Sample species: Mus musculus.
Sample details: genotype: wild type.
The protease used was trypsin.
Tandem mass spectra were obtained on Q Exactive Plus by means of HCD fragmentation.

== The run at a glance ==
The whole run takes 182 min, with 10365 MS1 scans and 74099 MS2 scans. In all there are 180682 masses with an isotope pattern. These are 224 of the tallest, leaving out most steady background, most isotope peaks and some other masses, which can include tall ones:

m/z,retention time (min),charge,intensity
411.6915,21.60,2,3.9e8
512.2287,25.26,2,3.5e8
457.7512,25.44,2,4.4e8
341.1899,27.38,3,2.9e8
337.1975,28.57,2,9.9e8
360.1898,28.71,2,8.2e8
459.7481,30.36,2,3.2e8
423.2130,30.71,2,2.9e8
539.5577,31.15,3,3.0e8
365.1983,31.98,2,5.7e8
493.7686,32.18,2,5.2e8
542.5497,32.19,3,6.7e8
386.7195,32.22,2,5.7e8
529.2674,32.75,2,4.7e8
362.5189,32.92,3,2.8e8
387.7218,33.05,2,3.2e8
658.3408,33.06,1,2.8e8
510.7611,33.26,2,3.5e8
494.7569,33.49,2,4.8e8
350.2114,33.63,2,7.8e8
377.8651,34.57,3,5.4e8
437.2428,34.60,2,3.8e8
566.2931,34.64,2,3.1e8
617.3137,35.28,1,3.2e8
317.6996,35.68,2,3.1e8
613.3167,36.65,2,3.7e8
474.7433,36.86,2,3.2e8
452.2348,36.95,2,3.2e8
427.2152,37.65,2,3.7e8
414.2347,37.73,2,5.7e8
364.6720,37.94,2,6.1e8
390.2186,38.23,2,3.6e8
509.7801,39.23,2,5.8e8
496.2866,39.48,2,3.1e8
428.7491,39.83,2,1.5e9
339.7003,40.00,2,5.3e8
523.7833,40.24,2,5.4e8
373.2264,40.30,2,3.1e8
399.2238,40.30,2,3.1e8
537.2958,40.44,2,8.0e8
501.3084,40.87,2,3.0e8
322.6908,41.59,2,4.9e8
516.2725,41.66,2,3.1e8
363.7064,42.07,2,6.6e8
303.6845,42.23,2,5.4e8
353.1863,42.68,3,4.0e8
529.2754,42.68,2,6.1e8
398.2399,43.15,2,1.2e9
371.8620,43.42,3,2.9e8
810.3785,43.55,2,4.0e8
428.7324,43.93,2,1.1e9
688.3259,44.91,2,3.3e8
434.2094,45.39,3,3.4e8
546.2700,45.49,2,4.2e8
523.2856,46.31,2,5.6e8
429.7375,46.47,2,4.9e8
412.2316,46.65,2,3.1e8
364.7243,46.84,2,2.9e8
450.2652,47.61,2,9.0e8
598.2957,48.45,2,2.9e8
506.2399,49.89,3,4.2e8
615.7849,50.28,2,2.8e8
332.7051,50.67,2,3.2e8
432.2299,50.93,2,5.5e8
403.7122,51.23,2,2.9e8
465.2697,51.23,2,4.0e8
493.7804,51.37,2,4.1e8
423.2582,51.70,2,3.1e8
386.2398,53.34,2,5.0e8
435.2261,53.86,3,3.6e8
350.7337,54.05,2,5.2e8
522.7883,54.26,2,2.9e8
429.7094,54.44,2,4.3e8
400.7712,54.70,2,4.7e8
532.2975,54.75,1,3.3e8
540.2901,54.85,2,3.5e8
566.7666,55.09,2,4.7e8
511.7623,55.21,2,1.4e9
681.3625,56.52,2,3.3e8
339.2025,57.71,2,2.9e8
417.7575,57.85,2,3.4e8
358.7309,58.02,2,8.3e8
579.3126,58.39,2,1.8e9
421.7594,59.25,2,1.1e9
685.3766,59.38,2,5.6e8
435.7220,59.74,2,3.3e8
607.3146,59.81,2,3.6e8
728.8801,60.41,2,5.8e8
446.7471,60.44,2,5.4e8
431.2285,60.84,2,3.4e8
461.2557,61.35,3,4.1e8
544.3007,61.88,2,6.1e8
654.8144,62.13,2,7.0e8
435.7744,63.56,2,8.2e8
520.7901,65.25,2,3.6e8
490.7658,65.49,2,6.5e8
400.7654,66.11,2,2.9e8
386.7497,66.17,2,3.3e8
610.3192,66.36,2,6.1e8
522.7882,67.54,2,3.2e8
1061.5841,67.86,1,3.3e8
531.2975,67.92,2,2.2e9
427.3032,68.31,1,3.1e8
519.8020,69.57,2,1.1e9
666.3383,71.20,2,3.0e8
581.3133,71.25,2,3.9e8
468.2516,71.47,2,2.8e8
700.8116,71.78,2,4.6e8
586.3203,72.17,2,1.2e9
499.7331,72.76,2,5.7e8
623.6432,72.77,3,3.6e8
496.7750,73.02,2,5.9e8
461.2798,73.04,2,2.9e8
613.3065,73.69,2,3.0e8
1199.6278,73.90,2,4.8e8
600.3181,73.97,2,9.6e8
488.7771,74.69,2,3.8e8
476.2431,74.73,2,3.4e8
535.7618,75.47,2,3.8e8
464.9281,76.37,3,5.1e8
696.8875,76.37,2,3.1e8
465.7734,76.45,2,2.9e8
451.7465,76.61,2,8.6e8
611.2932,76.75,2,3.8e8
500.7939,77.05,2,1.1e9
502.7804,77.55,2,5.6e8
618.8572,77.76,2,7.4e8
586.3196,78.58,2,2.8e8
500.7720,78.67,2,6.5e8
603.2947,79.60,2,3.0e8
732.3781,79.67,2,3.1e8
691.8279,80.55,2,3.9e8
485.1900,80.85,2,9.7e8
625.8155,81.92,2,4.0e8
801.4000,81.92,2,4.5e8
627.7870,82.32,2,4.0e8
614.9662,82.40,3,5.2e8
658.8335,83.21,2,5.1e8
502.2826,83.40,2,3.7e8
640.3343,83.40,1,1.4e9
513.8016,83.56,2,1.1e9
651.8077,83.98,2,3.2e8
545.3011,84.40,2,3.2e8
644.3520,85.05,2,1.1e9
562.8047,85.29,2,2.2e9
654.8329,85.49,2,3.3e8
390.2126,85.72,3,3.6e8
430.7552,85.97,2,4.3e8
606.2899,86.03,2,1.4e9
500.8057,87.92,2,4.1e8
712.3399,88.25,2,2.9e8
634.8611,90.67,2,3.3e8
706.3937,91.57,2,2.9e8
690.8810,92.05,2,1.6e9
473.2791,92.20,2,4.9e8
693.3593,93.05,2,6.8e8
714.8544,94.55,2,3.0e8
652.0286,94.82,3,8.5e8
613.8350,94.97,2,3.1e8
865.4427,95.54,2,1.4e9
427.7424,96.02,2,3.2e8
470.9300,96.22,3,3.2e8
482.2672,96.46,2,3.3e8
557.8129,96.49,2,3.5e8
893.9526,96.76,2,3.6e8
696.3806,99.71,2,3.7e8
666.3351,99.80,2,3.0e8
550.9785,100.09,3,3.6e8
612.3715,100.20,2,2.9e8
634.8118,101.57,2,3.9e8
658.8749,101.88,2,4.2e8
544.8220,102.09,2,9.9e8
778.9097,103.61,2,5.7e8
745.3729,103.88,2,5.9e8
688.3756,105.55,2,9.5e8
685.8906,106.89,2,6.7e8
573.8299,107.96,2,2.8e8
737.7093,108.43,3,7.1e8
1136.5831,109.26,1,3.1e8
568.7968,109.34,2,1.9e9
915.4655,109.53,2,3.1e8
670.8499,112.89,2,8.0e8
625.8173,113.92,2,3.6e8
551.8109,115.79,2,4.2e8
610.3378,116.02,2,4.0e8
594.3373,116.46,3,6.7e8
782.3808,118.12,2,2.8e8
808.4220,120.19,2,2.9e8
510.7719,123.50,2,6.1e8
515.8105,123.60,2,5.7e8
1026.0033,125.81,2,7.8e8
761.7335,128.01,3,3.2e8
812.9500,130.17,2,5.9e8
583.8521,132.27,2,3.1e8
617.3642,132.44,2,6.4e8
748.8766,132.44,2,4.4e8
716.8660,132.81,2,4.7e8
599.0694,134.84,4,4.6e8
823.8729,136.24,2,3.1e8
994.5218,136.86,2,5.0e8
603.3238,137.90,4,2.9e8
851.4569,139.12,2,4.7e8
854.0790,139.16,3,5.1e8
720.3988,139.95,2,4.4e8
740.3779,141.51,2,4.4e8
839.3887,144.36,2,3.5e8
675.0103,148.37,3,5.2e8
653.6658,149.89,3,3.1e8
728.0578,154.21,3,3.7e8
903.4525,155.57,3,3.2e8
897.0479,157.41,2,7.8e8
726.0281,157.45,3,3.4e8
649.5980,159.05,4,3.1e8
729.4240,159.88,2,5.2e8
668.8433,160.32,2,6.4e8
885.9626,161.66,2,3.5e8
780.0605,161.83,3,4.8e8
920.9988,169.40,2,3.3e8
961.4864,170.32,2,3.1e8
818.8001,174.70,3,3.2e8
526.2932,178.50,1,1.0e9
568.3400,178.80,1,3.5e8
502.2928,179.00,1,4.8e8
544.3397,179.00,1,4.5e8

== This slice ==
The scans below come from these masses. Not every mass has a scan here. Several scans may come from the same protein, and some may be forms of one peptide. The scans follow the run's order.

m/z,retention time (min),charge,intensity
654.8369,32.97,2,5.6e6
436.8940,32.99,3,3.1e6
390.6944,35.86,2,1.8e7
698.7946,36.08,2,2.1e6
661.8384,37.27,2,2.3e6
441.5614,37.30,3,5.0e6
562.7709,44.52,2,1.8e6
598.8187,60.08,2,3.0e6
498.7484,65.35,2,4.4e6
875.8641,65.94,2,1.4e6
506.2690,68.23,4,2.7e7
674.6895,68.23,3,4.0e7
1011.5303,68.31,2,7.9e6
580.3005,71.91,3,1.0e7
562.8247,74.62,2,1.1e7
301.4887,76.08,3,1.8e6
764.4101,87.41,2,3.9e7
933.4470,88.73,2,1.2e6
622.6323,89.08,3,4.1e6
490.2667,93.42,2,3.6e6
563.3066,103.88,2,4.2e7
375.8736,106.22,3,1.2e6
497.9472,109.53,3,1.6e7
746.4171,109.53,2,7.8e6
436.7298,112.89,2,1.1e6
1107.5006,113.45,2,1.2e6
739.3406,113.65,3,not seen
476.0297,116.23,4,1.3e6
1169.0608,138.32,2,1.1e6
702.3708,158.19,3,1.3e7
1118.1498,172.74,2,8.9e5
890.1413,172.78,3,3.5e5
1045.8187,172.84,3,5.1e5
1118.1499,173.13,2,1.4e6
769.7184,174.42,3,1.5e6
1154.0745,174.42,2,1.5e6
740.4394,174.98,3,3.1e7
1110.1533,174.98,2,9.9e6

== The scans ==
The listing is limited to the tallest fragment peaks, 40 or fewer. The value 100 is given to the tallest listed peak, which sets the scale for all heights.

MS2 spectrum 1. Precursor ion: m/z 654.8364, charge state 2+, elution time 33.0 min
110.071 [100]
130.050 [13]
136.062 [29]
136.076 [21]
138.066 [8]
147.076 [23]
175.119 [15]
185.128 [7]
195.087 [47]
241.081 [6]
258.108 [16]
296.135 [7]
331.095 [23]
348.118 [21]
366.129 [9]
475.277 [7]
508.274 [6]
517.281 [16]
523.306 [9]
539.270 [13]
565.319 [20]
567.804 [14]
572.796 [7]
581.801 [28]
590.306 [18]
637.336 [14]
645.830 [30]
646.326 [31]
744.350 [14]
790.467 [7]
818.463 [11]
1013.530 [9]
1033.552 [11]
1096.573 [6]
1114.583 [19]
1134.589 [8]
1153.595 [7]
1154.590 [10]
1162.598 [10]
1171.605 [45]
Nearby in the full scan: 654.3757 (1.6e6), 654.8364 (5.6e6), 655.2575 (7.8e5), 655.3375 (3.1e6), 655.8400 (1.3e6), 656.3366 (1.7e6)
Likeliest peptide: HGTLRPGVTNEQ (99%)
Source protein: Sideroflexin-5 (Sfxn5, Q925N0)
Explained peaks: 110.071 imm. H | 130.050 y1-NH3 | 147.076 y1 | 195.087 b2 | 258.108 y2-H2O | 296.135 b3 | 508.274 b10-H2O++ | 517.281 b10++ | 565.319 b5 | 572.796 b11-H2O++ | 581.801 b11++ | 645.830 precursor-H2O++ | 646.326 precursor-NH3++ | 744.350 y7 | 790.467 a8 | 818.463 b8 | 1013.530 y9 | 1033.552 b10 | 1096.573 y10-H2O | 1114.583 y10 | 1153.595 y11-H2O | 1162.598 b11 | 1171.605 y11

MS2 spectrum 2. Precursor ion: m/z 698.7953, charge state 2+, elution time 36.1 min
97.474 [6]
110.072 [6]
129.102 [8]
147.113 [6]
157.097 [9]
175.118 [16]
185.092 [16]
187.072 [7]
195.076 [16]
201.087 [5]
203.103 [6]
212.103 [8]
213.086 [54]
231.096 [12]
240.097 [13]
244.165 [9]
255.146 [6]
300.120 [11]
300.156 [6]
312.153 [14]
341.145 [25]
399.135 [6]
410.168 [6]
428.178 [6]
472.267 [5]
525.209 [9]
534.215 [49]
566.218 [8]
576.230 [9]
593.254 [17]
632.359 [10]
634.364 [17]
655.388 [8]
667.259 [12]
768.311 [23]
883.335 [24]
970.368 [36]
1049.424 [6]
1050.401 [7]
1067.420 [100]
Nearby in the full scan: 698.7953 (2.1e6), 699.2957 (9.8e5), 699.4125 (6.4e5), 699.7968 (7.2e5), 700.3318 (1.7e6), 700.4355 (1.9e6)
Likeliest peptide: ETVPSN[+0.9840]TTC[+57.0215]C[+57.0215]AR (99%)
Source protein: Leucine-rich repeat-containing protein 4B (Lrrc4b, P0C192)
Explained peaks: 157.097 int PS-CO | 175.118 y1 | 185.092 int PS | 203.103 a2 | 213.086 b2-H2O | 231.096 b2 | 300.120 int PSN[+0.9840] | 312.153 b3-H2O | 525.209 y9-H2O++ | 534.215 y9++ | 566.218 y4 | 667.259 y5 | 768.311 y6 | 883.335 y7 | 970.368 y8 | 1050.401 y9-NH3 | 1067.420 y9

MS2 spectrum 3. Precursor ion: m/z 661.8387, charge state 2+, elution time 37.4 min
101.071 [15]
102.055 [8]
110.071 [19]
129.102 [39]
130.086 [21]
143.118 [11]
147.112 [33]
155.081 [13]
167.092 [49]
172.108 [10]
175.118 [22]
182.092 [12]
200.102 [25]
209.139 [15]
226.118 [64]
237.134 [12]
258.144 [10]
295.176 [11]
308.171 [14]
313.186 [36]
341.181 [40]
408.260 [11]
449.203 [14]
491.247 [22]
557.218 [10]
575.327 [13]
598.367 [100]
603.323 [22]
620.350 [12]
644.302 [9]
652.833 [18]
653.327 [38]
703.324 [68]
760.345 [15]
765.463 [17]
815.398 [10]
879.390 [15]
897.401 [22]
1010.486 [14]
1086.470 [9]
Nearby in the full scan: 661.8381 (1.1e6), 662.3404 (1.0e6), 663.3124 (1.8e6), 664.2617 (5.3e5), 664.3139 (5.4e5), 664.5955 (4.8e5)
Likeliest peptide: QAILH[+57.0215]PDTNEK (90%)
Source protein: Sideroflexin-5 (Sfxn5, Q925N0)
Explained peaks: 101.071 a1 | 102.055 imm. E | 110.071 imm. H | 129.102 y1-H2O | 130.086 y1-NH3 | 147.112 y1 | 172.108 a2 | 182.092 b2-H2O | 200.102 b2 | 258.144 y2-H2O | 295.176 b3-H2O | 308.171 int LH[+57.0215] | 313.186 b3 | 408.260 b4-H2O | 449.203 y7++ | 491.247 y4 | 557.218 int PDTNE | 603.323 b5-NH3 | 620.350 b5 | 652.833 precursor-H2O++ | 653.327 precursor-NH3++ | 703.324 y6 | 815.398 b7-NH3 | 879.390 y7-H2O | 897.401 y7 | 1010.486 y8

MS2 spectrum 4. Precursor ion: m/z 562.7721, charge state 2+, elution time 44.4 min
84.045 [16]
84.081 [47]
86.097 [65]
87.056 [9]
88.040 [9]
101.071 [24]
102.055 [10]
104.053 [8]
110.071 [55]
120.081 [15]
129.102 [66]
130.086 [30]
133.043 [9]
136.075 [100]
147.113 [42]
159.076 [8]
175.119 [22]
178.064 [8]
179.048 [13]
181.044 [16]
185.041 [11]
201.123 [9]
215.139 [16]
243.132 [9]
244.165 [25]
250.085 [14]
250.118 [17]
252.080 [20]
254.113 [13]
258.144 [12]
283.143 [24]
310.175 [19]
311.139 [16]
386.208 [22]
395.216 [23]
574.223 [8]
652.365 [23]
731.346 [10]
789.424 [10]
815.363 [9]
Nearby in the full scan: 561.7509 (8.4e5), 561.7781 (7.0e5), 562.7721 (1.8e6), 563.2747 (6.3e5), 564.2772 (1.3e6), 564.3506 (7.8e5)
Likeliest peptide: DGYHTLQYK (99%)
Source protein: Disks large-associated protein 1 (Dlgap1, Q9D415)
Explained peaks: 84.045 imm. Q-NH3 | 84.081 imm. K-NH3 | 86.097 imm. L/I | 88.040 a1 | 101.071 imm. Q | 110.071 imm. H | 129.102 y1-H2O | 130.086 y1-NH3 | 136.075 imm. Y | 147.113 y1 | 215.139 int TL | 310.175 y2 | 386.208 y6-H2O++ | 395.216 y6++ | 574.223 b5 | 652.365 y5 | 789.424 y6 | 815.363 b7

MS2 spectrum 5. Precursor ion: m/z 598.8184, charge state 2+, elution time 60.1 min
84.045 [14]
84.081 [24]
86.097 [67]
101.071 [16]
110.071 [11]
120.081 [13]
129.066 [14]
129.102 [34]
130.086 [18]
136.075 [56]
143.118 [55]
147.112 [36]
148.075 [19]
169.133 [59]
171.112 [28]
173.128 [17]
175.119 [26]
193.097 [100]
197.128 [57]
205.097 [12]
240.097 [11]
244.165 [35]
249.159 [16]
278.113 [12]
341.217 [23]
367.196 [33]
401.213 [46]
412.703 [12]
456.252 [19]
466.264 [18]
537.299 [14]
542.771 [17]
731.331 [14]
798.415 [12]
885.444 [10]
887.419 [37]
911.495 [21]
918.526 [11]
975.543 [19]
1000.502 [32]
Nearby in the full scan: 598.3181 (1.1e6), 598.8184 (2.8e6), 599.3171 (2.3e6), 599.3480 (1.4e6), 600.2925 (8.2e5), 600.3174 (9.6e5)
Likeliest peptide: PVIGVNTDPER (99%)
Source protein: NAD kinase 2, mitochondrial (Nadk2, Q8C5H8)
Explained peaks: 84.045 imm. E-H2O | 86.097 imm. L/I | 169.133 a2 | 175.119 y1 | 197.128 b2 | 401.213 y3 | 731.331 y6 | 887.419 y8 | 1000.502 y9

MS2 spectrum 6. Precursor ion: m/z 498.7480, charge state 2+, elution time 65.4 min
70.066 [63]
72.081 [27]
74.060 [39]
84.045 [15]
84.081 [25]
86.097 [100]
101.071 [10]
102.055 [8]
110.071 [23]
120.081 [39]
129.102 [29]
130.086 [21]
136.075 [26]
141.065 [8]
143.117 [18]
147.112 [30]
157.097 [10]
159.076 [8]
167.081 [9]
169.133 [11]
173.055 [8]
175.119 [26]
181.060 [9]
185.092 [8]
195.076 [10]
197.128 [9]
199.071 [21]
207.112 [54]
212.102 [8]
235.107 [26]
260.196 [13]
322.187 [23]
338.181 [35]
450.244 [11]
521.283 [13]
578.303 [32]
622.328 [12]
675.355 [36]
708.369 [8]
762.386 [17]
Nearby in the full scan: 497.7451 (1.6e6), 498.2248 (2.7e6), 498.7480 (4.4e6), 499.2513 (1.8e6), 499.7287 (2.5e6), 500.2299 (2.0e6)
Likeliest peptide: SFSPGAGAFR (99%)
Source protein: DnaJ homolog subfamily B member 2 (Dnajb2, Q9QYI5)
Explained peaks: 70.066 imm. P | 120.081 imm. F | 157.097 int SP-CO | 167.081 int SP-H2O | 175.119 y1 | 185.092 int SP | 207.112 a2 | 235.107 b2 | 322.187 y2 | 338.181 y7++ | 450.244 y4 | 521.283 y5 | 578.303 y6 | 675.355 y7 | 762.386 y8

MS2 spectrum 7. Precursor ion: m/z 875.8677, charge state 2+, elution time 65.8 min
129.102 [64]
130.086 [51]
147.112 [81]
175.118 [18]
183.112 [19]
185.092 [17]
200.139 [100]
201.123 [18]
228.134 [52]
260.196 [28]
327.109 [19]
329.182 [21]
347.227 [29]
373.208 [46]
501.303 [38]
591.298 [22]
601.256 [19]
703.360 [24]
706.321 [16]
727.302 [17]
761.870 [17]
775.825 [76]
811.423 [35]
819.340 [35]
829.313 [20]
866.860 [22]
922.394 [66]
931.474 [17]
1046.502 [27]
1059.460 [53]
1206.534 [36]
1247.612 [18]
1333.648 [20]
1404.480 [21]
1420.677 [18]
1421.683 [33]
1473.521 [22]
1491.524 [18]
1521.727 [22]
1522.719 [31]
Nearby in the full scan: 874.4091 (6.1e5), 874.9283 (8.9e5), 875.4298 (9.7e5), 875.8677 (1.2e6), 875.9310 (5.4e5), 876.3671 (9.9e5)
Likeliest peptide: [+42.0106]-ASPSC[+57.0215]FHSEDEDSLK (99%)
Source protein: cAMP-dependent protein kinase type I-beta regulatory subunit (Prkar1b, P12849)
Explained peaks: 129.102 y1-H2O | 130.086 y1-NH3 | 147.112 y1 | 183.112 int SL-H2O | 185.092 int SP | 201.123 int SL | 260.196 y2 | 347.227 y3 | 591.298 y5 | 706.321 y6 | 727.302 y12++ | 775.825 y13++ | 819.340 y14++ | 829.313 b7 | 866.860 precursor-H2O++ | 922.394 y8 | 1059.460 y9 | 1206.534 y10 | 1404.480 b12 | 1473.521 b13-H2O | 1491.524 b13

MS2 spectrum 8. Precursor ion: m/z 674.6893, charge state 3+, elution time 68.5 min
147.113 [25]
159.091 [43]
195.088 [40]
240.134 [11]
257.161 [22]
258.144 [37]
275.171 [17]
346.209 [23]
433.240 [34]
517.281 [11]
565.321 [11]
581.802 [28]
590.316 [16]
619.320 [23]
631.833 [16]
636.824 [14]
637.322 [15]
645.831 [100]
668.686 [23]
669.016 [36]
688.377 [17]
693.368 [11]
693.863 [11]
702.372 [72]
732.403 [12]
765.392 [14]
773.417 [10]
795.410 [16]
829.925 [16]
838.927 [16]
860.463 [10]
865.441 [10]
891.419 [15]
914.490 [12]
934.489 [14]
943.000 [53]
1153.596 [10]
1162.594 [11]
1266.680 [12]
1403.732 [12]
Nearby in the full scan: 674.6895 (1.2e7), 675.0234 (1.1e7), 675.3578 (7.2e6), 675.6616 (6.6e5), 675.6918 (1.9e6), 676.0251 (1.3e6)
Relative to scan 1, this peptide measures about 713.39 Da heavier. Shared peaks include that scan's b2, b5, b10++, b11 and b11++. Moved by the same mass: that scan's y1 to 860.463 (y7 here).
Likeliest peptide: HGTLRPGVTNEQLWSAQK (99%)
Source protein: Sideroflexin-5 (Sfxn5, Q925N0)
Explained peaks: 147.113 y1 | 159.091 imm. W | 195.088 b2 | 257.161 y2-H2O | 258.144 y2-NH3 | 275.171 y2 | 346.209 y3 | 433.240 y4 | 517.281 b10++ | 565.321 b5 | 581.802 b11++ | 619.320 y5 | 636.824 b12-H2O++ | 637.322 b12-NH3++ | 645.831 b12++ | 668.686 precursor-H2O+++ | 669.016 precursor-NH3+++ | 693.368 b13-H2O++ | 693.863 b13-NH3++ | 702.372 b13++ | 732.403 y6 | 795.410 b14++ | 829.925 b15-H2O++ | 838.927 b15++ | 860.463 y7 | 865.441 b16-H2O++ | 914.490 y16++ | 934.489 y17-NH3++ | 943.000 y17++ | 1162.594 b11 | 1403.732 b13

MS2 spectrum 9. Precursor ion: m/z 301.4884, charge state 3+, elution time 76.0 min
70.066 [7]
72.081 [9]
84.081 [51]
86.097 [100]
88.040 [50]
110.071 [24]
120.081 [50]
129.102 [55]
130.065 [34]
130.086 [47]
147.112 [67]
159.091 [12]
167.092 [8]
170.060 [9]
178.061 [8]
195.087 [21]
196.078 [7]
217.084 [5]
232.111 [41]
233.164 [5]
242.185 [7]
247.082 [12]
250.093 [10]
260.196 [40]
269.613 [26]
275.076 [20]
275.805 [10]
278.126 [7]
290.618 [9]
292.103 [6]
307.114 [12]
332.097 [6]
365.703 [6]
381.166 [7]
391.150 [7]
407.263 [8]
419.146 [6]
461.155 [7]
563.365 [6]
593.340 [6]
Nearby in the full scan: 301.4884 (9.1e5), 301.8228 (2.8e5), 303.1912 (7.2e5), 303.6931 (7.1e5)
Likeliest peptide: DGHWFLK (99%)
Source protein: Disks large-associated protein 1 (Dlgap1, Q9D415)
Explained peaks: 84.081 imm. K-NH3 | 86.097 imm. L/I | 88.040 a1 | 110.071 imm. H | 120.081 imm. F | 129.102 y1-H2O | 130.086 y1-NH3 | 147.112 y1 | 159.091 imm. W | 167.092 int GH-CO | 195.087 int GH | 242.185 y2-H2O | 260.196 y2 | 292.103 b3-H2O | 365.703 y5++ | 381.166 int GHW | 407.263 y3 | 593.340 y4

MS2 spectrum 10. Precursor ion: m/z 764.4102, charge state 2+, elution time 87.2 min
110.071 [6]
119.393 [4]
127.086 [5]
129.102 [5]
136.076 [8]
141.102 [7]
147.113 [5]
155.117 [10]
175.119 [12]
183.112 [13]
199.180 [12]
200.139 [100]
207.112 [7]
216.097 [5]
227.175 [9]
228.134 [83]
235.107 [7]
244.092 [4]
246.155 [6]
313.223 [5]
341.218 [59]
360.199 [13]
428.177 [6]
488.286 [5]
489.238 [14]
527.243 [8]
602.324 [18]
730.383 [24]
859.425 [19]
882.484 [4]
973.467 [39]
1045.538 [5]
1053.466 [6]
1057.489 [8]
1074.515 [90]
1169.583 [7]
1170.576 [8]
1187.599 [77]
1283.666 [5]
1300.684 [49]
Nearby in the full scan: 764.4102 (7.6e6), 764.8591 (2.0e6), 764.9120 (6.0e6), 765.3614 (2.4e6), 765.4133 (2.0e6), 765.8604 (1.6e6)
Likeliest peptide: NILLTNEQLENAR (99%)
Source protein: Sideroflexin-1 (Sfxn1, Q99JR1)
Explained peaks: 175.119 y1 | 199.180 int IL-CO | 200.139 a2 | 216.097 int TN | 227.175 int IL | 228.134 b2 | 244.092 int NE | 246.155 y2 | 313.223 a3 | 341.218 b3 | 360.199 y3 | 489.238 y4 | 602.324 y5 | 730.383 y6 | 859.425 y7 | 973.467 y8 | 1057.489 y9-NH3 | 1074.515 y9 | 1169.583 y10-H2O | 1170.576 y10-NH3 | 1187.599 y10 | 1283.666 y11-NH3 | 1300.684 y11

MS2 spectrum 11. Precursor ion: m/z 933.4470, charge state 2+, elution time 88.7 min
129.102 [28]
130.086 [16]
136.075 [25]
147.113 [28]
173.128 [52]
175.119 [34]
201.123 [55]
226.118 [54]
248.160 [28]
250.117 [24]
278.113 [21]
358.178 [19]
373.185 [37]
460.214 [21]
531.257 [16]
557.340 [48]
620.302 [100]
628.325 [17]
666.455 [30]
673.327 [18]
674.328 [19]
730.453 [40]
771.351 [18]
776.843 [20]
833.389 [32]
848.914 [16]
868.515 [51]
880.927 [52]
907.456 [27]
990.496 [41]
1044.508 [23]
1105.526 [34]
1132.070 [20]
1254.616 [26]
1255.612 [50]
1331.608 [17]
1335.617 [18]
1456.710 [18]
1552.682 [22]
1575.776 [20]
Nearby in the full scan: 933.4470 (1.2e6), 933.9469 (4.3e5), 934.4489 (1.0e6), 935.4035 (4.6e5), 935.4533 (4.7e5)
Likeliest peptide: TVIGC[+57.0215]SGFHGDC[+57.0215]LTLTK (90%)
Source protein: Proteasome subunit beta type-1 (Psmb1, O09061)
Explained peaks: 129.102 y1-H2O | 130.086 y1-NH3 | 147.113 y1 | 173.128 a2 | 201.123 b2 | 248.160 y2 | 531.257 b5 | 776.843 y14++ | 833.389 y15++ | 907.456 y8 | 1044.508 y9 | 1335.617 y12 | 1552.682 y14

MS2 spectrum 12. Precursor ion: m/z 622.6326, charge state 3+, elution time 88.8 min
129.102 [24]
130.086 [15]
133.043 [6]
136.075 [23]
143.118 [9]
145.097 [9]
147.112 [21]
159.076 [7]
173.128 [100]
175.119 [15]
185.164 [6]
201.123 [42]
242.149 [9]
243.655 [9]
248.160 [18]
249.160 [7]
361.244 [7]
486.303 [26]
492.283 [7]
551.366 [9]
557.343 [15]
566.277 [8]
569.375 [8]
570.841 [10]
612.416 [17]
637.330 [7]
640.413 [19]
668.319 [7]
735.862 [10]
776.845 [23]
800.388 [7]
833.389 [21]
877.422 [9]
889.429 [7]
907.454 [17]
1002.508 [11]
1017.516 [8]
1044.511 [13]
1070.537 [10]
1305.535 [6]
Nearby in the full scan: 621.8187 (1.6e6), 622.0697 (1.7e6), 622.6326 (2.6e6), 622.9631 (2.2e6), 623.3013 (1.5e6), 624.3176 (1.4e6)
The same neutral mass as scan 11, in a different charge state and at about the same time. The peaks in common include that scan's b2, y1, y2, y8, y9, y14++ and y15++.
Likeliest peptide: TVIGC[+57.0215]SGFHGDC[+57.0215]LTLTK (99%)
Source protein: Proteasome subunit beta type-1 (Psmb1, O09061)
Explained peaks: 129.102 y1-H2O | 130.086 y1-NH3 | 133.043 imm. C(cam) | 147.112 y1 | 173.128 a2 | 201.123 b2 | 248.160 y2 | 361.244 y3 | 668.319 y12++ | 776.845 y14++ | 833.389 y15++ | 907.454 y8 | 1044.511 y9

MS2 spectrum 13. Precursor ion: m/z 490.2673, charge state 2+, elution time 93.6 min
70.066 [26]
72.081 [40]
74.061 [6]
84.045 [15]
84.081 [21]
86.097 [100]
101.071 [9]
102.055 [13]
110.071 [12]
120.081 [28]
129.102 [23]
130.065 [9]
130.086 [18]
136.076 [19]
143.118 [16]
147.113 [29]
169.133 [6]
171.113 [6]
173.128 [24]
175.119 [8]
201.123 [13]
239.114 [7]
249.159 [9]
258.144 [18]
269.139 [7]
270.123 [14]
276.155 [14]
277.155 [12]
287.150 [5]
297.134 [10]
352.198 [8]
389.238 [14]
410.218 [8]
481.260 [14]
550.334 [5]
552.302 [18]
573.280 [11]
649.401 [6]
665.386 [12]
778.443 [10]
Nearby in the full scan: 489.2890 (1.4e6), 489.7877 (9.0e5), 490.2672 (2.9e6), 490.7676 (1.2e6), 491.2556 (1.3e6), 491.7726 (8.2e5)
Likeliest peptide: QWLYLEK (99%)
Source protein: Heat shock 70 kDa protein 12A (Hspa12a, Q8K0U4)
Explained peaks: 84.045 imm. E-H2O | 84.081 imm. K-NH3 | 86.097 imm. L/I | 101.071 a1 | 102.055 imm. E | 129.102 y1-H2O | 130.086 y1-NH3 | 136.076 imm. Y | 147.113 y1 | 249.159 int LY-CO | 258.144 y2-H2O | 276.155 y2 | 277.155 int LY | 287.150 a2 | 297.134 b2-H2O | 389.238 y3 | 410.218 b3-H2O | 481.260 precursor-H2O++ | 552.302 y4 | 573.280 b4-H2O | 665.386 y5

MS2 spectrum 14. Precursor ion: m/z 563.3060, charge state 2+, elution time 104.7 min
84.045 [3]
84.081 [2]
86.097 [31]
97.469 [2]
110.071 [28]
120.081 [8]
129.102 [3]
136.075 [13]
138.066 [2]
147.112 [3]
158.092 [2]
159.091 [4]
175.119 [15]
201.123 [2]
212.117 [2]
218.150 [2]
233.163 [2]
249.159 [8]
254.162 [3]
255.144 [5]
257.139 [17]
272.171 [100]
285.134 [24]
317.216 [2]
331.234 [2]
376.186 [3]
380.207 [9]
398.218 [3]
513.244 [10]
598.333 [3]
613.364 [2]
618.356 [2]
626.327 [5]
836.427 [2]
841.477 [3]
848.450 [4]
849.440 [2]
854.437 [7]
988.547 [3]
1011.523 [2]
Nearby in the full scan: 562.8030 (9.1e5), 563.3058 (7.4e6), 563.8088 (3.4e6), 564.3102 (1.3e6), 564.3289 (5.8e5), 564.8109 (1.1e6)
Likeliest peptide: HFLDIIDPR (99%)
Source protein: Sideroflexin-5 (Sfxn5, Q925N0)
Explained peaks: 86.097 imm. L/I | 110.071 imm. H | 120.081 imm. F | 158.092 y1-NH3 | 175.119 y1 | 254.162 y2-H2O | 255.144 y2-NH3 | 257.139 a2 | 272.171 y2 | 285.134 b2 | 376.186 int FLD | 380.207 b3-H2O | 398.218 b3 | 513.244 b4 | 598.333 a5 | 613.364 y5 | 626.327 b5 | 836.427 b7-H2O | 841.477 y7 | 854.437 b7 | 988.547 y8

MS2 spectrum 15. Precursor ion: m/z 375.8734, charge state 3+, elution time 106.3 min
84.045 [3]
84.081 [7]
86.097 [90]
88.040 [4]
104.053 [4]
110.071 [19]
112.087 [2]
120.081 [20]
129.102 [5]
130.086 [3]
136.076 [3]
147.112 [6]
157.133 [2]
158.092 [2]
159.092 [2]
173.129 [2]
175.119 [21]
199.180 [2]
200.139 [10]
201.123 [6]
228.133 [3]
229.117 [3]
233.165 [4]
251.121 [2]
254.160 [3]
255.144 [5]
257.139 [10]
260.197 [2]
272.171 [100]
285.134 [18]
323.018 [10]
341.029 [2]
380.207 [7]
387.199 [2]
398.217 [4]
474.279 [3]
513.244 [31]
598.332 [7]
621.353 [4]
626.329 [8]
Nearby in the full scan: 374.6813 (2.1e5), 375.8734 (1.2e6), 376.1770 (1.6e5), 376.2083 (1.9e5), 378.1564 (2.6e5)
Same neutral mass as scan 14, at another charge, but 2 min later. Recurring here: that scan's b2, b3, b4, b5, y1 and y2.
Likeliest peptide: HFLDIIDPR (99%)
Source protein: Sideroflexin-5 (Sfxn5, Q925N0)
Explained peaks: 86.097 imm. L/I | 88.040 imm. D | 110.071 imm. H | 112.087 imm. R-NH3 | 120.081 imm. F | 158.092 y1-NH3 | 175.119 y1 | 201.123 int LD-CO | 229.117 int LD | 254.160 y2-H2O | 255.144 y2-NH3 | 257.139 a2 | 272.171 y2 | 285.134 b2 | 380.207 b3-H2O | 387.199 y3 | 398.217 b3 | 513.244 b4 | 598.332 a5 | 626.329 b5

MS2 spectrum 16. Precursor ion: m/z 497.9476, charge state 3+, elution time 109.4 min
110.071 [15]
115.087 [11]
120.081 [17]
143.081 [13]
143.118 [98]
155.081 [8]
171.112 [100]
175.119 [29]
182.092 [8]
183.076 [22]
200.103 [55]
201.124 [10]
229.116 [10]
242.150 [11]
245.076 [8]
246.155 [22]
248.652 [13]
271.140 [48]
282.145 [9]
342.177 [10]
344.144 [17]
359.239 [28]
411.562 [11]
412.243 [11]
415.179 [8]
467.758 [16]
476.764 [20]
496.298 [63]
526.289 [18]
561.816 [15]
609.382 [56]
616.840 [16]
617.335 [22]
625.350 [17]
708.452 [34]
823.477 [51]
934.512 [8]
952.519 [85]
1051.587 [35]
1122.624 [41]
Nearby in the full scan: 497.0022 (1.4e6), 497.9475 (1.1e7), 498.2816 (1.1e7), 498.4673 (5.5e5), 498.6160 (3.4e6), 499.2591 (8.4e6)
Likeliest peptide: VAAQAVEDVLHIAR (99%)
Source protein: NAD kinase 2, mitochondrial (Nadk2, Q8C5H8)
Explained peaks: 110.071 imm. H | 115.087 int AA-CO | 143.081 int AA | 143.118 a2 | 171.112 b2 | 175.119 y1 | 200.103 int AQ | 201.124 int VE-CO | 229.116 int VE | 242.150 b3 | 245.076 int ED | 246.155 y2 | 248.652 y4++ | 271.140 int AAQ | 342.177 int AAQA | 344.144 int VED | 359.239 y3 | 412.243 y7++ | 415.179 int AVED | 467.758 y8-H2O++ | 476.764 y8++ | 496.298 y4 | 561.816 y10++ | 609.382 y5 | 616.840 y11-H2O++ | 617.335 y11-NH3++ | 708.452 y6 | 823.477 y7 | 934.512 y8-H2O | 952.519 y8 | 1051.587 y9 | 1122.624 y10

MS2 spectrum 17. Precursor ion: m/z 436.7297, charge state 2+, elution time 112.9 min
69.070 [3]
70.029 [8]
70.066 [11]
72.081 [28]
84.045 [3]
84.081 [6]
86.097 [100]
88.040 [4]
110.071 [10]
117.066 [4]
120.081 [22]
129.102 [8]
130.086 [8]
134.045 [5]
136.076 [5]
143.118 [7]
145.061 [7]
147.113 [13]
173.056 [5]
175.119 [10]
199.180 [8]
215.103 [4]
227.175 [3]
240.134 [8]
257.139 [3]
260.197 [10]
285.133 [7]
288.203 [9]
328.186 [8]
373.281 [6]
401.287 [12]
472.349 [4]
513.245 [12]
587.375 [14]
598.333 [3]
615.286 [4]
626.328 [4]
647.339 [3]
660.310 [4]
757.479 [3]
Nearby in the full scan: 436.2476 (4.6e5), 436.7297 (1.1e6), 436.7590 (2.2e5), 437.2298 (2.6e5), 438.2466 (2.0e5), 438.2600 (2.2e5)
Likeliest peptide: HFLDIID (45%)
Source protein: Sideroflexin-5 (Sfxn5, Q925N0), if the peptide is right
Explained peaks: 86.097 imm. L/I | 88.040 imm. D | 110.071 imm. H | 120.081 imm. F | 134.045 y1 | 199.180 int II-CO | 227.175 int II | 257.139 a2 | 285.133 b2 | 513.245 b4 | 598.333 a5 | 626.328 b5

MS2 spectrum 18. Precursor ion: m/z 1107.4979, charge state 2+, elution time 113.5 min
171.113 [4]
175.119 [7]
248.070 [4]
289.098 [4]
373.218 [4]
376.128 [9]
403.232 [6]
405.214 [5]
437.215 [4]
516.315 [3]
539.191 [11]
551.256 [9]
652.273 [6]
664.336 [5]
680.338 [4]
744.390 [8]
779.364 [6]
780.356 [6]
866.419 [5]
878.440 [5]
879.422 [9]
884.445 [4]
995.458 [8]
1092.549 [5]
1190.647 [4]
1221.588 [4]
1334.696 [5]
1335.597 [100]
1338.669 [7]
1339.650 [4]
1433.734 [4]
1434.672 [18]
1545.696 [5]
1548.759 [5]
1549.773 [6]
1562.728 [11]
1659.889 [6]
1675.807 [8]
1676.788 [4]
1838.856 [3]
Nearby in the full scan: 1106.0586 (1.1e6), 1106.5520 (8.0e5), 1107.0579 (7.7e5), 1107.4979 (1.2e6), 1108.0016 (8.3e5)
Likeliest peptide: SC[+57.0215]QYLQVPQDEWSGYTPR (99%)
Source protein: Disks large-associated protein 1 (Dlgap1, Q9D415)
Explained peaks: 175.119 y1 | 248.070 b2 | 289.098 int C[+57.0215]Q | 373.218 y3 | 376.128 b3 | 405.214 int QYL | 539.191 b4 | 652.273 b5 | 680.338 y6 | 866.419 y7 | 995.458 y8 | 1335.597 y11 | 1434.672 y12 | 1545.696 y13-NH3 | 1562.728 y13 | 1675.807 y14 | 1838.856 y15
Probably mixed in: LGEHNIDVLEGNEQFINAAK (2+), giving 171.113 b2 | 403.232 y4 | 437.215 b4 | 516.315 y5 | 551.256 b5 | 779.364 b7 | 878.440 b8

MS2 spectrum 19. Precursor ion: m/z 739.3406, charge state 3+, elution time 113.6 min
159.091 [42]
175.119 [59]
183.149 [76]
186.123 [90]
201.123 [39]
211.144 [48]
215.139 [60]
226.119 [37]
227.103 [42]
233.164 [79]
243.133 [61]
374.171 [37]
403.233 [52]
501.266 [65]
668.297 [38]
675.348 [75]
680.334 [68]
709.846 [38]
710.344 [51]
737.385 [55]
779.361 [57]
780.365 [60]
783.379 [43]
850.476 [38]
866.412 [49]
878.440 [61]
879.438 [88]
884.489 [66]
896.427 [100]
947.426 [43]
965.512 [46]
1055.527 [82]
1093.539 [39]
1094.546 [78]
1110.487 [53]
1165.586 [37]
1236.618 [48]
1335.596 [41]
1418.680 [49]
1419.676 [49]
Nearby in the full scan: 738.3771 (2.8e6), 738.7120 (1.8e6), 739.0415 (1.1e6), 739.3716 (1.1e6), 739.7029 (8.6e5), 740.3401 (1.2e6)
Likeliest peptide: SC[+57.0215]QYLQVPQDEWSGYTPR as its M+2 isotope (80%)
Source protein: Disks large-associated protein 1 (Dlgap1, Q9D415), if the peptide is right
Explained peaks: 159.091 imm. W | 175.119 y1 | 668.297 y11++ | 680.334 y6 | 866.412 y7 | 1110.487 y9 | 1335.596 y11

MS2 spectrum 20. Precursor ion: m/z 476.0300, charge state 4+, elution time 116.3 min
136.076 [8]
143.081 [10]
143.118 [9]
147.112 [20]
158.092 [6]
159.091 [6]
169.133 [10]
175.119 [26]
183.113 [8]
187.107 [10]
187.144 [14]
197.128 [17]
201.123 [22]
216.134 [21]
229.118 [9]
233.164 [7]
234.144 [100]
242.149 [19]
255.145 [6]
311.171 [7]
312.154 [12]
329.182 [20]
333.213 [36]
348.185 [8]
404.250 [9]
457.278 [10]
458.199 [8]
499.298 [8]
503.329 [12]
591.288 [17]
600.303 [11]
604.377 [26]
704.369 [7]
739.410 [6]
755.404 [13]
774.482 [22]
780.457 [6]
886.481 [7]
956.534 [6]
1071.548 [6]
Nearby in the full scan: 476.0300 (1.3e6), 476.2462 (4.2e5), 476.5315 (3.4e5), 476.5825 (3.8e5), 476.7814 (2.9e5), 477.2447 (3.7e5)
Likeliest peptide: LDLIRPGSFQGLTSLRK (90%)
Source protein: Leucine-rich repeat-containing protein 4B (Lrrc4b, P0C192)
Explained peaks: 147.112 y1 | 201.123 a2 | 229.118 b2 | 503.329 y4 | 604.377 y5 | 774.482 y7 | 780.457 y14++

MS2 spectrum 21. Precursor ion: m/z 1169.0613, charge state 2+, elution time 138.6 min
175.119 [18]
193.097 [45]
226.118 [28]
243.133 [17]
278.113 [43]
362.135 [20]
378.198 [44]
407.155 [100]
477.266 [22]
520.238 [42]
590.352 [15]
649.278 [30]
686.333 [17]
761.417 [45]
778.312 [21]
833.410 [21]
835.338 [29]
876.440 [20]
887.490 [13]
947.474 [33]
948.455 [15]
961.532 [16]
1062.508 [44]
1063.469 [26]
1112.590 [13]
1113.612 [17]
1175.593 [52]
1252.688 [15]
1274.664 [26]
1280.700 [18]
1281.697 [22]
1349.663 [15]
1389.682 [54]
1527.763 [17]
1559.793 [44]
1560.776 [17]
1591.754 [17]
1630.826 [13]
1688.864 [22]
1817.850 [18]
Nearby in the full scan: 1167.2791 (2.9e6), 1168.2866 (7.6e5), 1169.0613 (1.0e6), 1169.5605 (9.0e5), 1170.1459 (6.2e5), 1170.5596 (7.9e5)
Likeliest peptide: [+57.0215]-YGELEEGIDVLDADGNLVGSSK (75%)
Source protein: Sideroflexin-5 (Sfxn5, Q925N0), if the peptide is right
Explained peaks: 193.097 a1 | 243.133 int EL | 278.113 b2 | 378.198 y4 | 407.155 b3 | 477.266 y5 | 520.238 b4 | 590.352 y6 | 649.278 b5 | 686.333 y14-H2O++ | 761.417 y8 | 778.312 b6 | 835.338 b7 | 876.440 y9 | 947.474 y10 | 1062.508 y11 | 1063.469 b9 | 1175.593 y12 | 1274.664 y13 | 1389.682 y14 | 1559.793 y16 | 1688.864 y17 | 1817.850 y18

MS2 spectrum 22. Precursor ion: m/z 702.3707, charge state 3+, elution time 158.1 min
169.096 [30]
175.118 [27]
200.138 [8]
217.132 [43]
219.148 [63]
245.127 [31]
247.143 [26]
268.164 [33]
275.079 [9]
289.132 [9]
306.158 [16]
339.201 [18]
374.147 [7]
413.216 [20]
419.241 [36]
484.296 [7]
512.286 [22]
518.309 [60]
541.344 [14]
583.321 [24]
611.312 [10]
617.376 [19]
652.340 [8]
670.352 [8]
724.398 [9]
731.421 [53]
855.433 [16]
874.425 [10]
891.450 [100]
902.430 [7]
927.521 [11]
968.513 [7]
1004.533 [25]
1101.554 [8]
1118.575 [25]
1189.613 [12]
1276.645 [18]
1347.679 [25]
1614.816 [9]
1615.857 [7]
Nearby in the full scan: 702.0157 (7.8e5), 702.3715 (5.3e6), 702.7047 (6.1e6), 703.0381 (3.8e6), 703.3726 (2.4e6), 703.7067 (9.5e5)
Likeliest peptide: FVPFPAVASANIC[+57.0215]NVVLMR (99%)
Source protein: Sideroflexin-5 (Sfxn5, Q925N0)
Explained peaks: 169.096 int PA | 175.118 y1 | 217.132 int PF-CO | 219.148 a2 | 245.127 int PF | 247.143 b2 | 268.164 int PAV | 275.079 int C[+57.0215]N | 289.132 y2-NH3 | 306.158 y2 | 339.201 int PAVA | 374.147 int C[+57.0215]NV | 413.216 int PFPA | 419.241 y3 | 512.286 int PFPAV | 518.309 y4 | 583.321 int PFPAVA | 617.376 y5 | 731.421 y6 | 874.425 y7-NH3 | 891.450 y7 | 1004.533 y8 | 1118.575 y9 | 1189.613 y10 | 1276.645 y11 | 1347.679 y12

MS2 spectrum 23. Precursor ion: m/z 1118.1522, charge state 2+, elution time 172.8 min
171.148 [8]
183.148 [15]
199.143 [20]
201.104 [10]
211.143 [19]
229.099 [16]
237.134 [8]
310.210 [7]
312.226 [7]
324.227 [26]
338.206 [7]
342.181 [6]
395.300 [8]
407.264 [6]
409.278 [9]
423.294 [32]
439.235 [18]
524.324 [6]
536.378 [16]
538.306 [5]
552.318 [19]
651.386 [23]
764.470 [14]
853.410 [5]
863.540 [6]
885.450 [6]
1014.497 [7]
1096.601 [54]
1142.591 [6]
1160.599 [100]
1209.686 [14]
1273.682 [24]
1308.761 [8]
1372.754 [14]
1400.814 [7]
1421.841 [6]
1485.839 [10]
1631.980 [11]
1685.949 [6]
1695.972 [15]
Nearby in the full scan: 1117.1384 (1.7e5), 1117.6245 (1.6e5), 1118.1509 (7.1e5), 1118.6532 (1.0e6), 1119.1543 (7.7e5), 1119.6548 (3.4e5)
Likeliest peptide: VVLPMPILVLPPIVMSM[+15.9949]LEK (55%); alternatively VVLPMPILVLPPIVM[+15.9949]SMLEK (35%)
The doubt is over which residue is modified.
Source protein: Sideroflexin-5 (Sfxn5, Q925N0)
Explained peaks (best match): 171.148 a2 | 199.143 b2 | 310.210 int VLP | 312.226 b3 | 324.227 int PIL | 342.181 int LPM | 407.264 int VLPP | 409.278 b4 | 423.294 int PILV | 439.235 int LPMP | 536.378 int PILVL | 538.306 int PPIVM | 552.318 int PMPIL | 651.386 int PMPILV | 853.410 y7 | 863.540 b8 | 1096.601 y10-CH4SO | 1142.591 y10-H2O | 1160.599 y10 | 1209.686 y11-CH4SO | 1273.682 y11 | 1372.754 y12 | 1421.841 y13-CH4SO | 1485.839 y13 | 1631.980 y15-CH4SO | 1695.972 y15

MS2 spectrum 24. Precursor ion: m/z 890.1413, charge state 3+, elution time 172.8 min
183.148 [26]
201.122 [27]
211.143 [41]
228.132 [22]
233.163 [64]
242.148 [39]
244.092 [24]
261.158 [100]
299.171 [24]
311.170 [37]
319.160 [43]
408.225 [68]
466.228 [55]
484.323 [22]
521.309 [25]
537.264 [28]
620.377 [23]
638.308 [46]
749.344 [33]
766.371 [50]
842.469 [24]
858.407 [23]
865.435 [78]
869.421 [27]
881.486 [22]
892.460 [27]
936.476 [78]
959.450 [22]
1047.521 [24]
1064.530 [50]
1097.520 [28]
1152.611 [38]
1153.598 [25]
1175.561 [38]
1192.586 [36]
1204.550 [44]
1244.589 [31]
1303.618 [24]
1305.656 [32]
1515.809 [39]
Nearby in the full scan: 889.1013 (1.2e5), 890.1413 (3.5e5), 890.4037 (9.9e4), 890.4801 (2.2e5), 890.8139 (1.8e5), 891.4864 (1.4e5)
Likeliest peptide: FLFLVGGFAEAPLLQQAVQTAFGDK as its M+1 isotope (90%)
Source protein: Heat shock 70 kDa protein 12A (Hspa12a, Q8K0U4)
Explained peaks: 183.148 int PL-CO | 211.143 int PL | 228.132 int VQ | 233.163 a2 | 242.148 int LQ | 261.158 b2 | 299.171 int QAV | 319.160 y3 | 408.225 b3 | 466.228 y4 | 521.309 b4 | 537.264 y5 | 620.377 b5 | 638.308 y6 | 749.344 y7-NH3 | 766.371 y7 | 865.435 y8 | 881.486 b8 | 936.476 y9 | 1064.530 y10 | 1152.611 b11 | 1175.561 y11-NH3 | 1192.586 y11 | 1515.809 y14

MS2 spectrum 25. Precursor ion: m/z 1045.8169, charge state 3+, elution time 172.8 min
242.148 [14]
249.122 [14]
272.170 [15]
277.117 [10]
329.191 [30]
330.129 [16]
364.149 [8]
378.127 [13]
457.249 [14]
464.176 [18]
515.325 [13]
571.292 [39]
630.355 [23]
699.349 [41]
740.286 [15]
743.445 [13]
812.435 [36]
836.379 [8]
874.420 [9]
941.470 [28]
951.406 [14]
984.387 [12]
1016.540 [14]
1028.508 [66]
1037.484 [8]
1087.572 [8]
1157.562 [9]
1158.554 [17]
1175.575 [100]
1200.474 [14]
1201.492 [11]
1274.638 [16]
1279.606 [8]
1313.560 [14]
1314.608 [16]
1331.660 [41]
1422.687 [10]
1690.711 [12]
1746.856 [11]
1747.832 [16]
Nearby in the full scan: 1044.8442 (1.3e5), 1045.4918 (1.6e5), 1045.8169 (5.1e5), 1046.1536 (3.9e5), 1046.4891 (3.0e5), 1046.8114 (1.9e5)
Likeliest peptide: EFFGSGDPFSELFDDLGVFSELQNQGPR as its M+1 isotope (99%)
Source protein: DnaJ homolog subfamily B member 2 (Dnajb2, Q9QYI5)
Explained peaks: 242.148 int LQ | 249.122 a2 | 272.170 y2 | 277.117 b2 | 329.191 y3 | 364.149 int FSE | 378.127 int FDD | 457.249 y4 | 571.292 y5 | 699.349 y6 | 740.286 b7 | 812.435 y7 | 941.470 y8 | 1028.508 y9 | 1157.562 y10-H2O | 1158.554 y10-NH3 | 1175.575 y10 | 1200.474 b11 | 1274.638 y11 | 1313.560 b12 | 1331.660 y12

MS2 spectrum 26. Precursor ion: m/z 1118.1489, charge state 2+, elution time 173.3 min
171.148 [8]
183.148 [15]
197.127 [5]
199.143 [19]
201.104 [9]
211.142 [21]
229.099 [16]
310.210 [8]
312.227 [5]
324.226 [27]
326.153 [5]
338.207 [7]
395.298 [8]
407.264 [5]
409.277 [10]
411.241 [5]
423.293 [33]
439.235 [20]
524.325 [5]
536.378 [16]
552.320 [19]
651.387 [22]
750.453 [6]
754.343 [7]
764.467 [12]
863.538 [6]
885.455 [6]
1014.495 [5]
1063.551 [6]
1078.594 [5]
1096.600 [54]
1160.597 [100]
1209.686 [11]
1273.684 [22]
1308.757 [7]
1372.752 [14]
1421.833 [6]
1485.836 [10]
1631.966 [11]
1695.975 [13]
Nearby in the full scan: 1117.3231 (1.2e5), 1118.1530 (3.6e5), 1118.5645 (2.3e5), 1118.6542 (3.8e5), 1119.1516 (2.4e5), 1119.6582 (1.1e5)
Likeliest peptide: VVLPMPILVLPPIVMSM[+15.9949]LEK (55%); alternatively VVLPMPILVLPPIVM[+15.9949]SMLEK (40%)
The doubt is over which residue is modified.
Source protein: Sideroflexin-5 (Sfxn5, Q925N0)
Explained peaks (best match): 171.148 a2 | 199.143 b2 | 310.210 int VLP | 312.227 b3 | 324.226 int PIL | 326.153 int PMP | 407.264 int VLPP | 409.277 b4 | 423.293 int PILV | 439.235 int LPMP | 536.378 int PILVL | 552.320 int PMPIL | 651.387 int PMPILV | 750.453 b7 | 754.343 y6 | 863.538 b8 | 1063.551 y9 | 1096.600 y10-CH4SO | 1160.597 y10 | 1209.686 y11-CH4SO | 1273.684 y11 | 1308.757 y12-CH4SO | 1372.752 y12 | 1421.833 y13-CH4SO | 1485.836 y13 | 1631.966 y15-CH4SO | 1695.975 y15

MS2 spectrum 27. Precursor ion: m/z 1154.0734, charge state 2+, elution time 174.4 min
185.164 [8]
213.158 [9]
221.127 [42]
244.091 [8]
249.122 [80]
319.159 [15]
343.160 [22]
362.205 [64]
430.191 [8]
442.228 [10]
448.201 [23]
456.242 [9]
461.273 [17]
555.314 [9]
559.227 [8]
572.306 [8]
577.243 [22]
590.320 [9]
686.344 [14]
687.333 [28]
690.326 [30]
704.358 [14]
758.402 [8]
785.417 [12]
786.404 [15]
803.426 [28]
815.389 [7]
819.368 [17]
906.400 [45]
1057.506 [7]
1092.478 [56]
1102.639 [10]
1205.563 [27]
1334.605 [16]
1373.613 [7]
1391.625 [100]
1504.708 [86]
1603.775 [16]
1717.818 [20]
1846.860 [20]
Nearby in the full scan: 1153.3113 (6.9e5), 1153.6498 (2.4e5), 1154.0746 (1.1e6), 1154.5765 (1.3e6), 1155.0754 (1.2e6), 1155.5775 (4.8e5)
Likeliest peptide: TFLVENVIGEIWSELEEGDK (99%)
Source protein: Heat shock 70 kDa protein 12A (Hspa12a, Q8K0U4)
Explained peaks: 185.164 int LV-CO | 213.158 int LV | 221.127 a2 | 244.091 int EN | 249.122 b2 | 319.159 y3 | 343.160 int VEN | 362.205 b3 | 430.191 y4-H2O | 442.228 int VENV | 448.201 y4 | 456.242 int LVEN | 461.273 b4 | 572.306 b5-H2O | 577.243 y5 | 590.320 b5 | 686.344 b6-H2O | 687.333 b6-NH3 | 690.326 y6 | 704.358 b6 | 785.417 b7-H2O | 786.404 b7-NH3 | 803.426 b7 | 819.368 y7 | 906.400 y8 | 1092.478 y9 | 1205.563 y10 | 1334.605 y11 | 1373.613 y12-H2O | 1391.625 y12 | 1504.708 y13 | 1603.775 y14 | 1717.818 y15 | 1846.860 y16

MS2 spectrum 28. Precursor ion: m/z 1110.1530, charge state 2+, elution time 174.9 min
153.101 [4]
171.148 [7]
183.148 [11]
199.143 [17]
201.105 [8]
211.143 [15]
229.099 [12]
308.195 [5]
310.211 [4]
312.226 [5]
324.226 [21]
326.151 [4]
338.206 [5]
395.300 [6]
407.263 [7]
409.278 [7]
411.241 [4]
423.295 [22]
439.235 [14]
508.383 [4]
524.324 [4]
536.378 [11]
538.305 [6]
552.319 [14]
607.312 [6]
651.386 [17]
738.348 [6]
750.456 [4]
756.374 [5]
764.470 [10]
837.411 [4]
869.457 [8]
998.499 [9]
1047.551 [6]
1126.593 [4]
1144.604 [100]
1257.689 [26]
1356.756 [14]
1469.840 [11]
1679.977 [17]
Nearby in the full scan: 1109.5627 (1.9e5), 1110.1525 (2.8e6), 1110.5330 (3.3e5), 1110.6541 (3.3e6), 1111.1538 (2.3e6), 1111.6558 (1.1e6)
Likeliest peptide: VVLPMPILVLPPIVMSMLEK (99%)
Source protein: Sideroflexin-5 (Sfxn5, Q925N0)
Explained peaks: 171.148 a2 | 183.148 int LP-CO | 199.143 b2 | 201.105 int PM-CO | 211.143 int LP | 229.099 int PM | 308.195 int LPP | 310.211 int VLP | 312.226 b3 | 324.226 int PIL | 326.151 int PMP | 407.263 int VLPP | 409.278 b4 | 423.295 int PILV | 439.235 int LPMP | 536.378 int PILVL | 538.305 int PPIVM | 552.319 int PMPIL | 607.312 y5 | 651.386 int PMPILV | 738.348 y6 | 750.456 b7 | 837.411 y7 | 1047.551 y9 | 1126.593 y10-H2O | 1144.604 y10 | 1257.689 y11 | 1356.756 y12 | 1469.840 y13 | 1679.977 y15

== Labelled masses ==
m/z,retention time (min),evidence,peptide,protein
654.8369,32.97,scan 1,HGTLRPGVTNEQ,Sfxn5
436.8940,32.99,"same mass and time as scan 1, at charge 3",HGTLRPGVTNEQ,Sfxn5
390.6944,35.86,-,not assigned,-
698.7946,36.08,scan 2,ETVPSN[+0.9840]TTC[+57.0215]C[+57.0215]AR,Lrrc4b
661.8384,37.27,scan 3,QAILH[+57.0215]PDTNEK,Sfxn5
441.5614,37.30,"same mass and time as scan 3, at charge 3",QAILH[+57.0215]PDTNEK,Sfxn5
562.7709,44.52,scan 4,DGYHTLQYK,Dlgap1
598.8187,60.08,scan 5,PVIGVNTDPER,Nadk2
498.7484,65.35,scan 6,SFSPGAGAFR,Dnajb2
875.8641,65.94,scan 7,[+42.0106]-ASPSC[+57.0215]FHSEDEDSLK,Prkar1b
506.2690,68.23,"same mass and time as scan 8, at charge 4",HGTLRPGVTNEQLWSAQK,Sfxn5
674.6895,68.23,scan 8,HGTLRPGVTNEQLWSAQK,Sfxn5
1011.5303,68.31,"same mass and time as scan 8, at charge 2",HGTLRPGVTNEQLWSAQK,Sfxn5
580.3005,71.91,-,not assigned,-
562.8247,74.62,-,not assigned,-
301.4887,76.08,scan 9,DGHWFLK,Dlgap1
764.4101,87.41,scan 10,NILLTNEQLENAR,Sfxn1
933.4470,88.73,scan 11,TVIGC[+57.0215]SGFHGDC[+57.0215]LTLTK,Psmb1
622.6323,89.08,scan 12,TVIGC[+57.0215]SGFHGDC[+57.0215]LTLTK,Psmb1
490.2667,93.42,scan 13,QWLYLEK,Hspa12a
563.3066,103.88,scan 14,HFLDIIDPR,Sfxn5
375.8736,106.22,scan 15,HFLDIIDPR,Sfxn5
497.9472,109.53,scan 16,VAAQAVEDVLHIAR,Nadk2
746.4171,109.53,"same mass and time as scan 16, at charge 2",VAAQAVEDVLHIAR,Nadk2
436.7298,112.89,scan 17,HFLDIID (only a guess),"Sfxn5, if the peptide is right"
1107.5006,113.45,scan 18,SC[+57.0215]QYLQVPQDEWSGYTPR,Dlgap1
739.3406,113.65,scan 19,SC[+57.0215]QYLQVPQDEWSGYTPR as its M+2 isotope (uncertain),"Dlgap1, if the peptide is right"
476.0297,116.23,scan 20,LDLIRPGSFQGLTSLRK,Lrrc4b
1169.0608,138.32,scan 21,[+57.0215]-YGELEEGIDVLDADGNLVGSSK (uncertain),"Sfxn5, if the peptide is right"
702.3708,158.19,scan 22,FVPFPAVASANIC[+57.0215]NVVLMR,Sfxn5
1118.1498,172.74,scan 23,VVLPMPILVLPPIVMSM[+15.9949]LEK (site uncertain),Sfxn5
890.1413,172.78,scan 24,FLFLVGGFAEAPLLQQAVQTAFGDK as its M+1 isotope,Hspa12a
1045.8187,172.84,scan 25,EFFGSGDPFSELFDDLGVFSELQNQGPR as its M+1 isotope,Dnajb2
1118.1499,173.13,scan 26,VVLPMPILVLPPIVMSM[+15.9949]LEK (site uncertain),Sfxn5
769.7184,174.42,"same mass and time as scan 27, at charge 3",TFLVENVIGEIWSELEEGDK,Hspa12a
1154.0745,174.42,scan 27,TFLVENVIGEIWSELEEGDK,Hspa12a
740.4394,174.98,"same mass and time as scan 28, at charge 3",VVLPMPILVLPPIVMSMLEK,Sfxn5
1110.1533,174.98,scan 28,VVLPMPILVLPPIVMSMLEK,Sfxn5

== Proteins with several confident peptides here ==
- Scans 1, 3, 8, 14, 15, 22, 23, 26 and 28: 6 peptides of Sideroflexin-5 (Sfxn5, Q925N0). These scans cover residues 45-53, 74-91, 94-104, 204-222 and 259-278 of its 342 residues. Scans 17 and 21 may belong here too.
- Scans 2 and 20: 2 peptides of Leucine-rich repeat-containing protein 4B (Lrrc4b, P0C192). These scans cover residues 243-259 and 330-341 of its 709 residues.
- Scans 4, 9 and 18: 3 peptides of Disks large-associated protein 1 (Dlgap1, Q9D415). These scans cover residues 116-124, 320-337 and 807-813 of its 992 residues. Scan 19 may belong here too.
- Scans 5 and 16: 2 peptides of NAD kinase 2, mitochondrial (Nadk2, Q8C5H8). These scans cover residues 165-175 and 336-349 of its 452 residues.
- Scans 6 and 25: 2 peptides of DnaJ homolog subfamily B member 2 (Dnajb2, Q9QYI5). These scans cover residues 105-132 and 156-165 of its 324 residues.
- Scans 13, 24 and 27: 3 peptides of Heat shock 70 kDa protein 12A (Hspa12a, Q8K0U4). These scans cover residues 132-138, 291-310 and 477-501 of its 675 residues.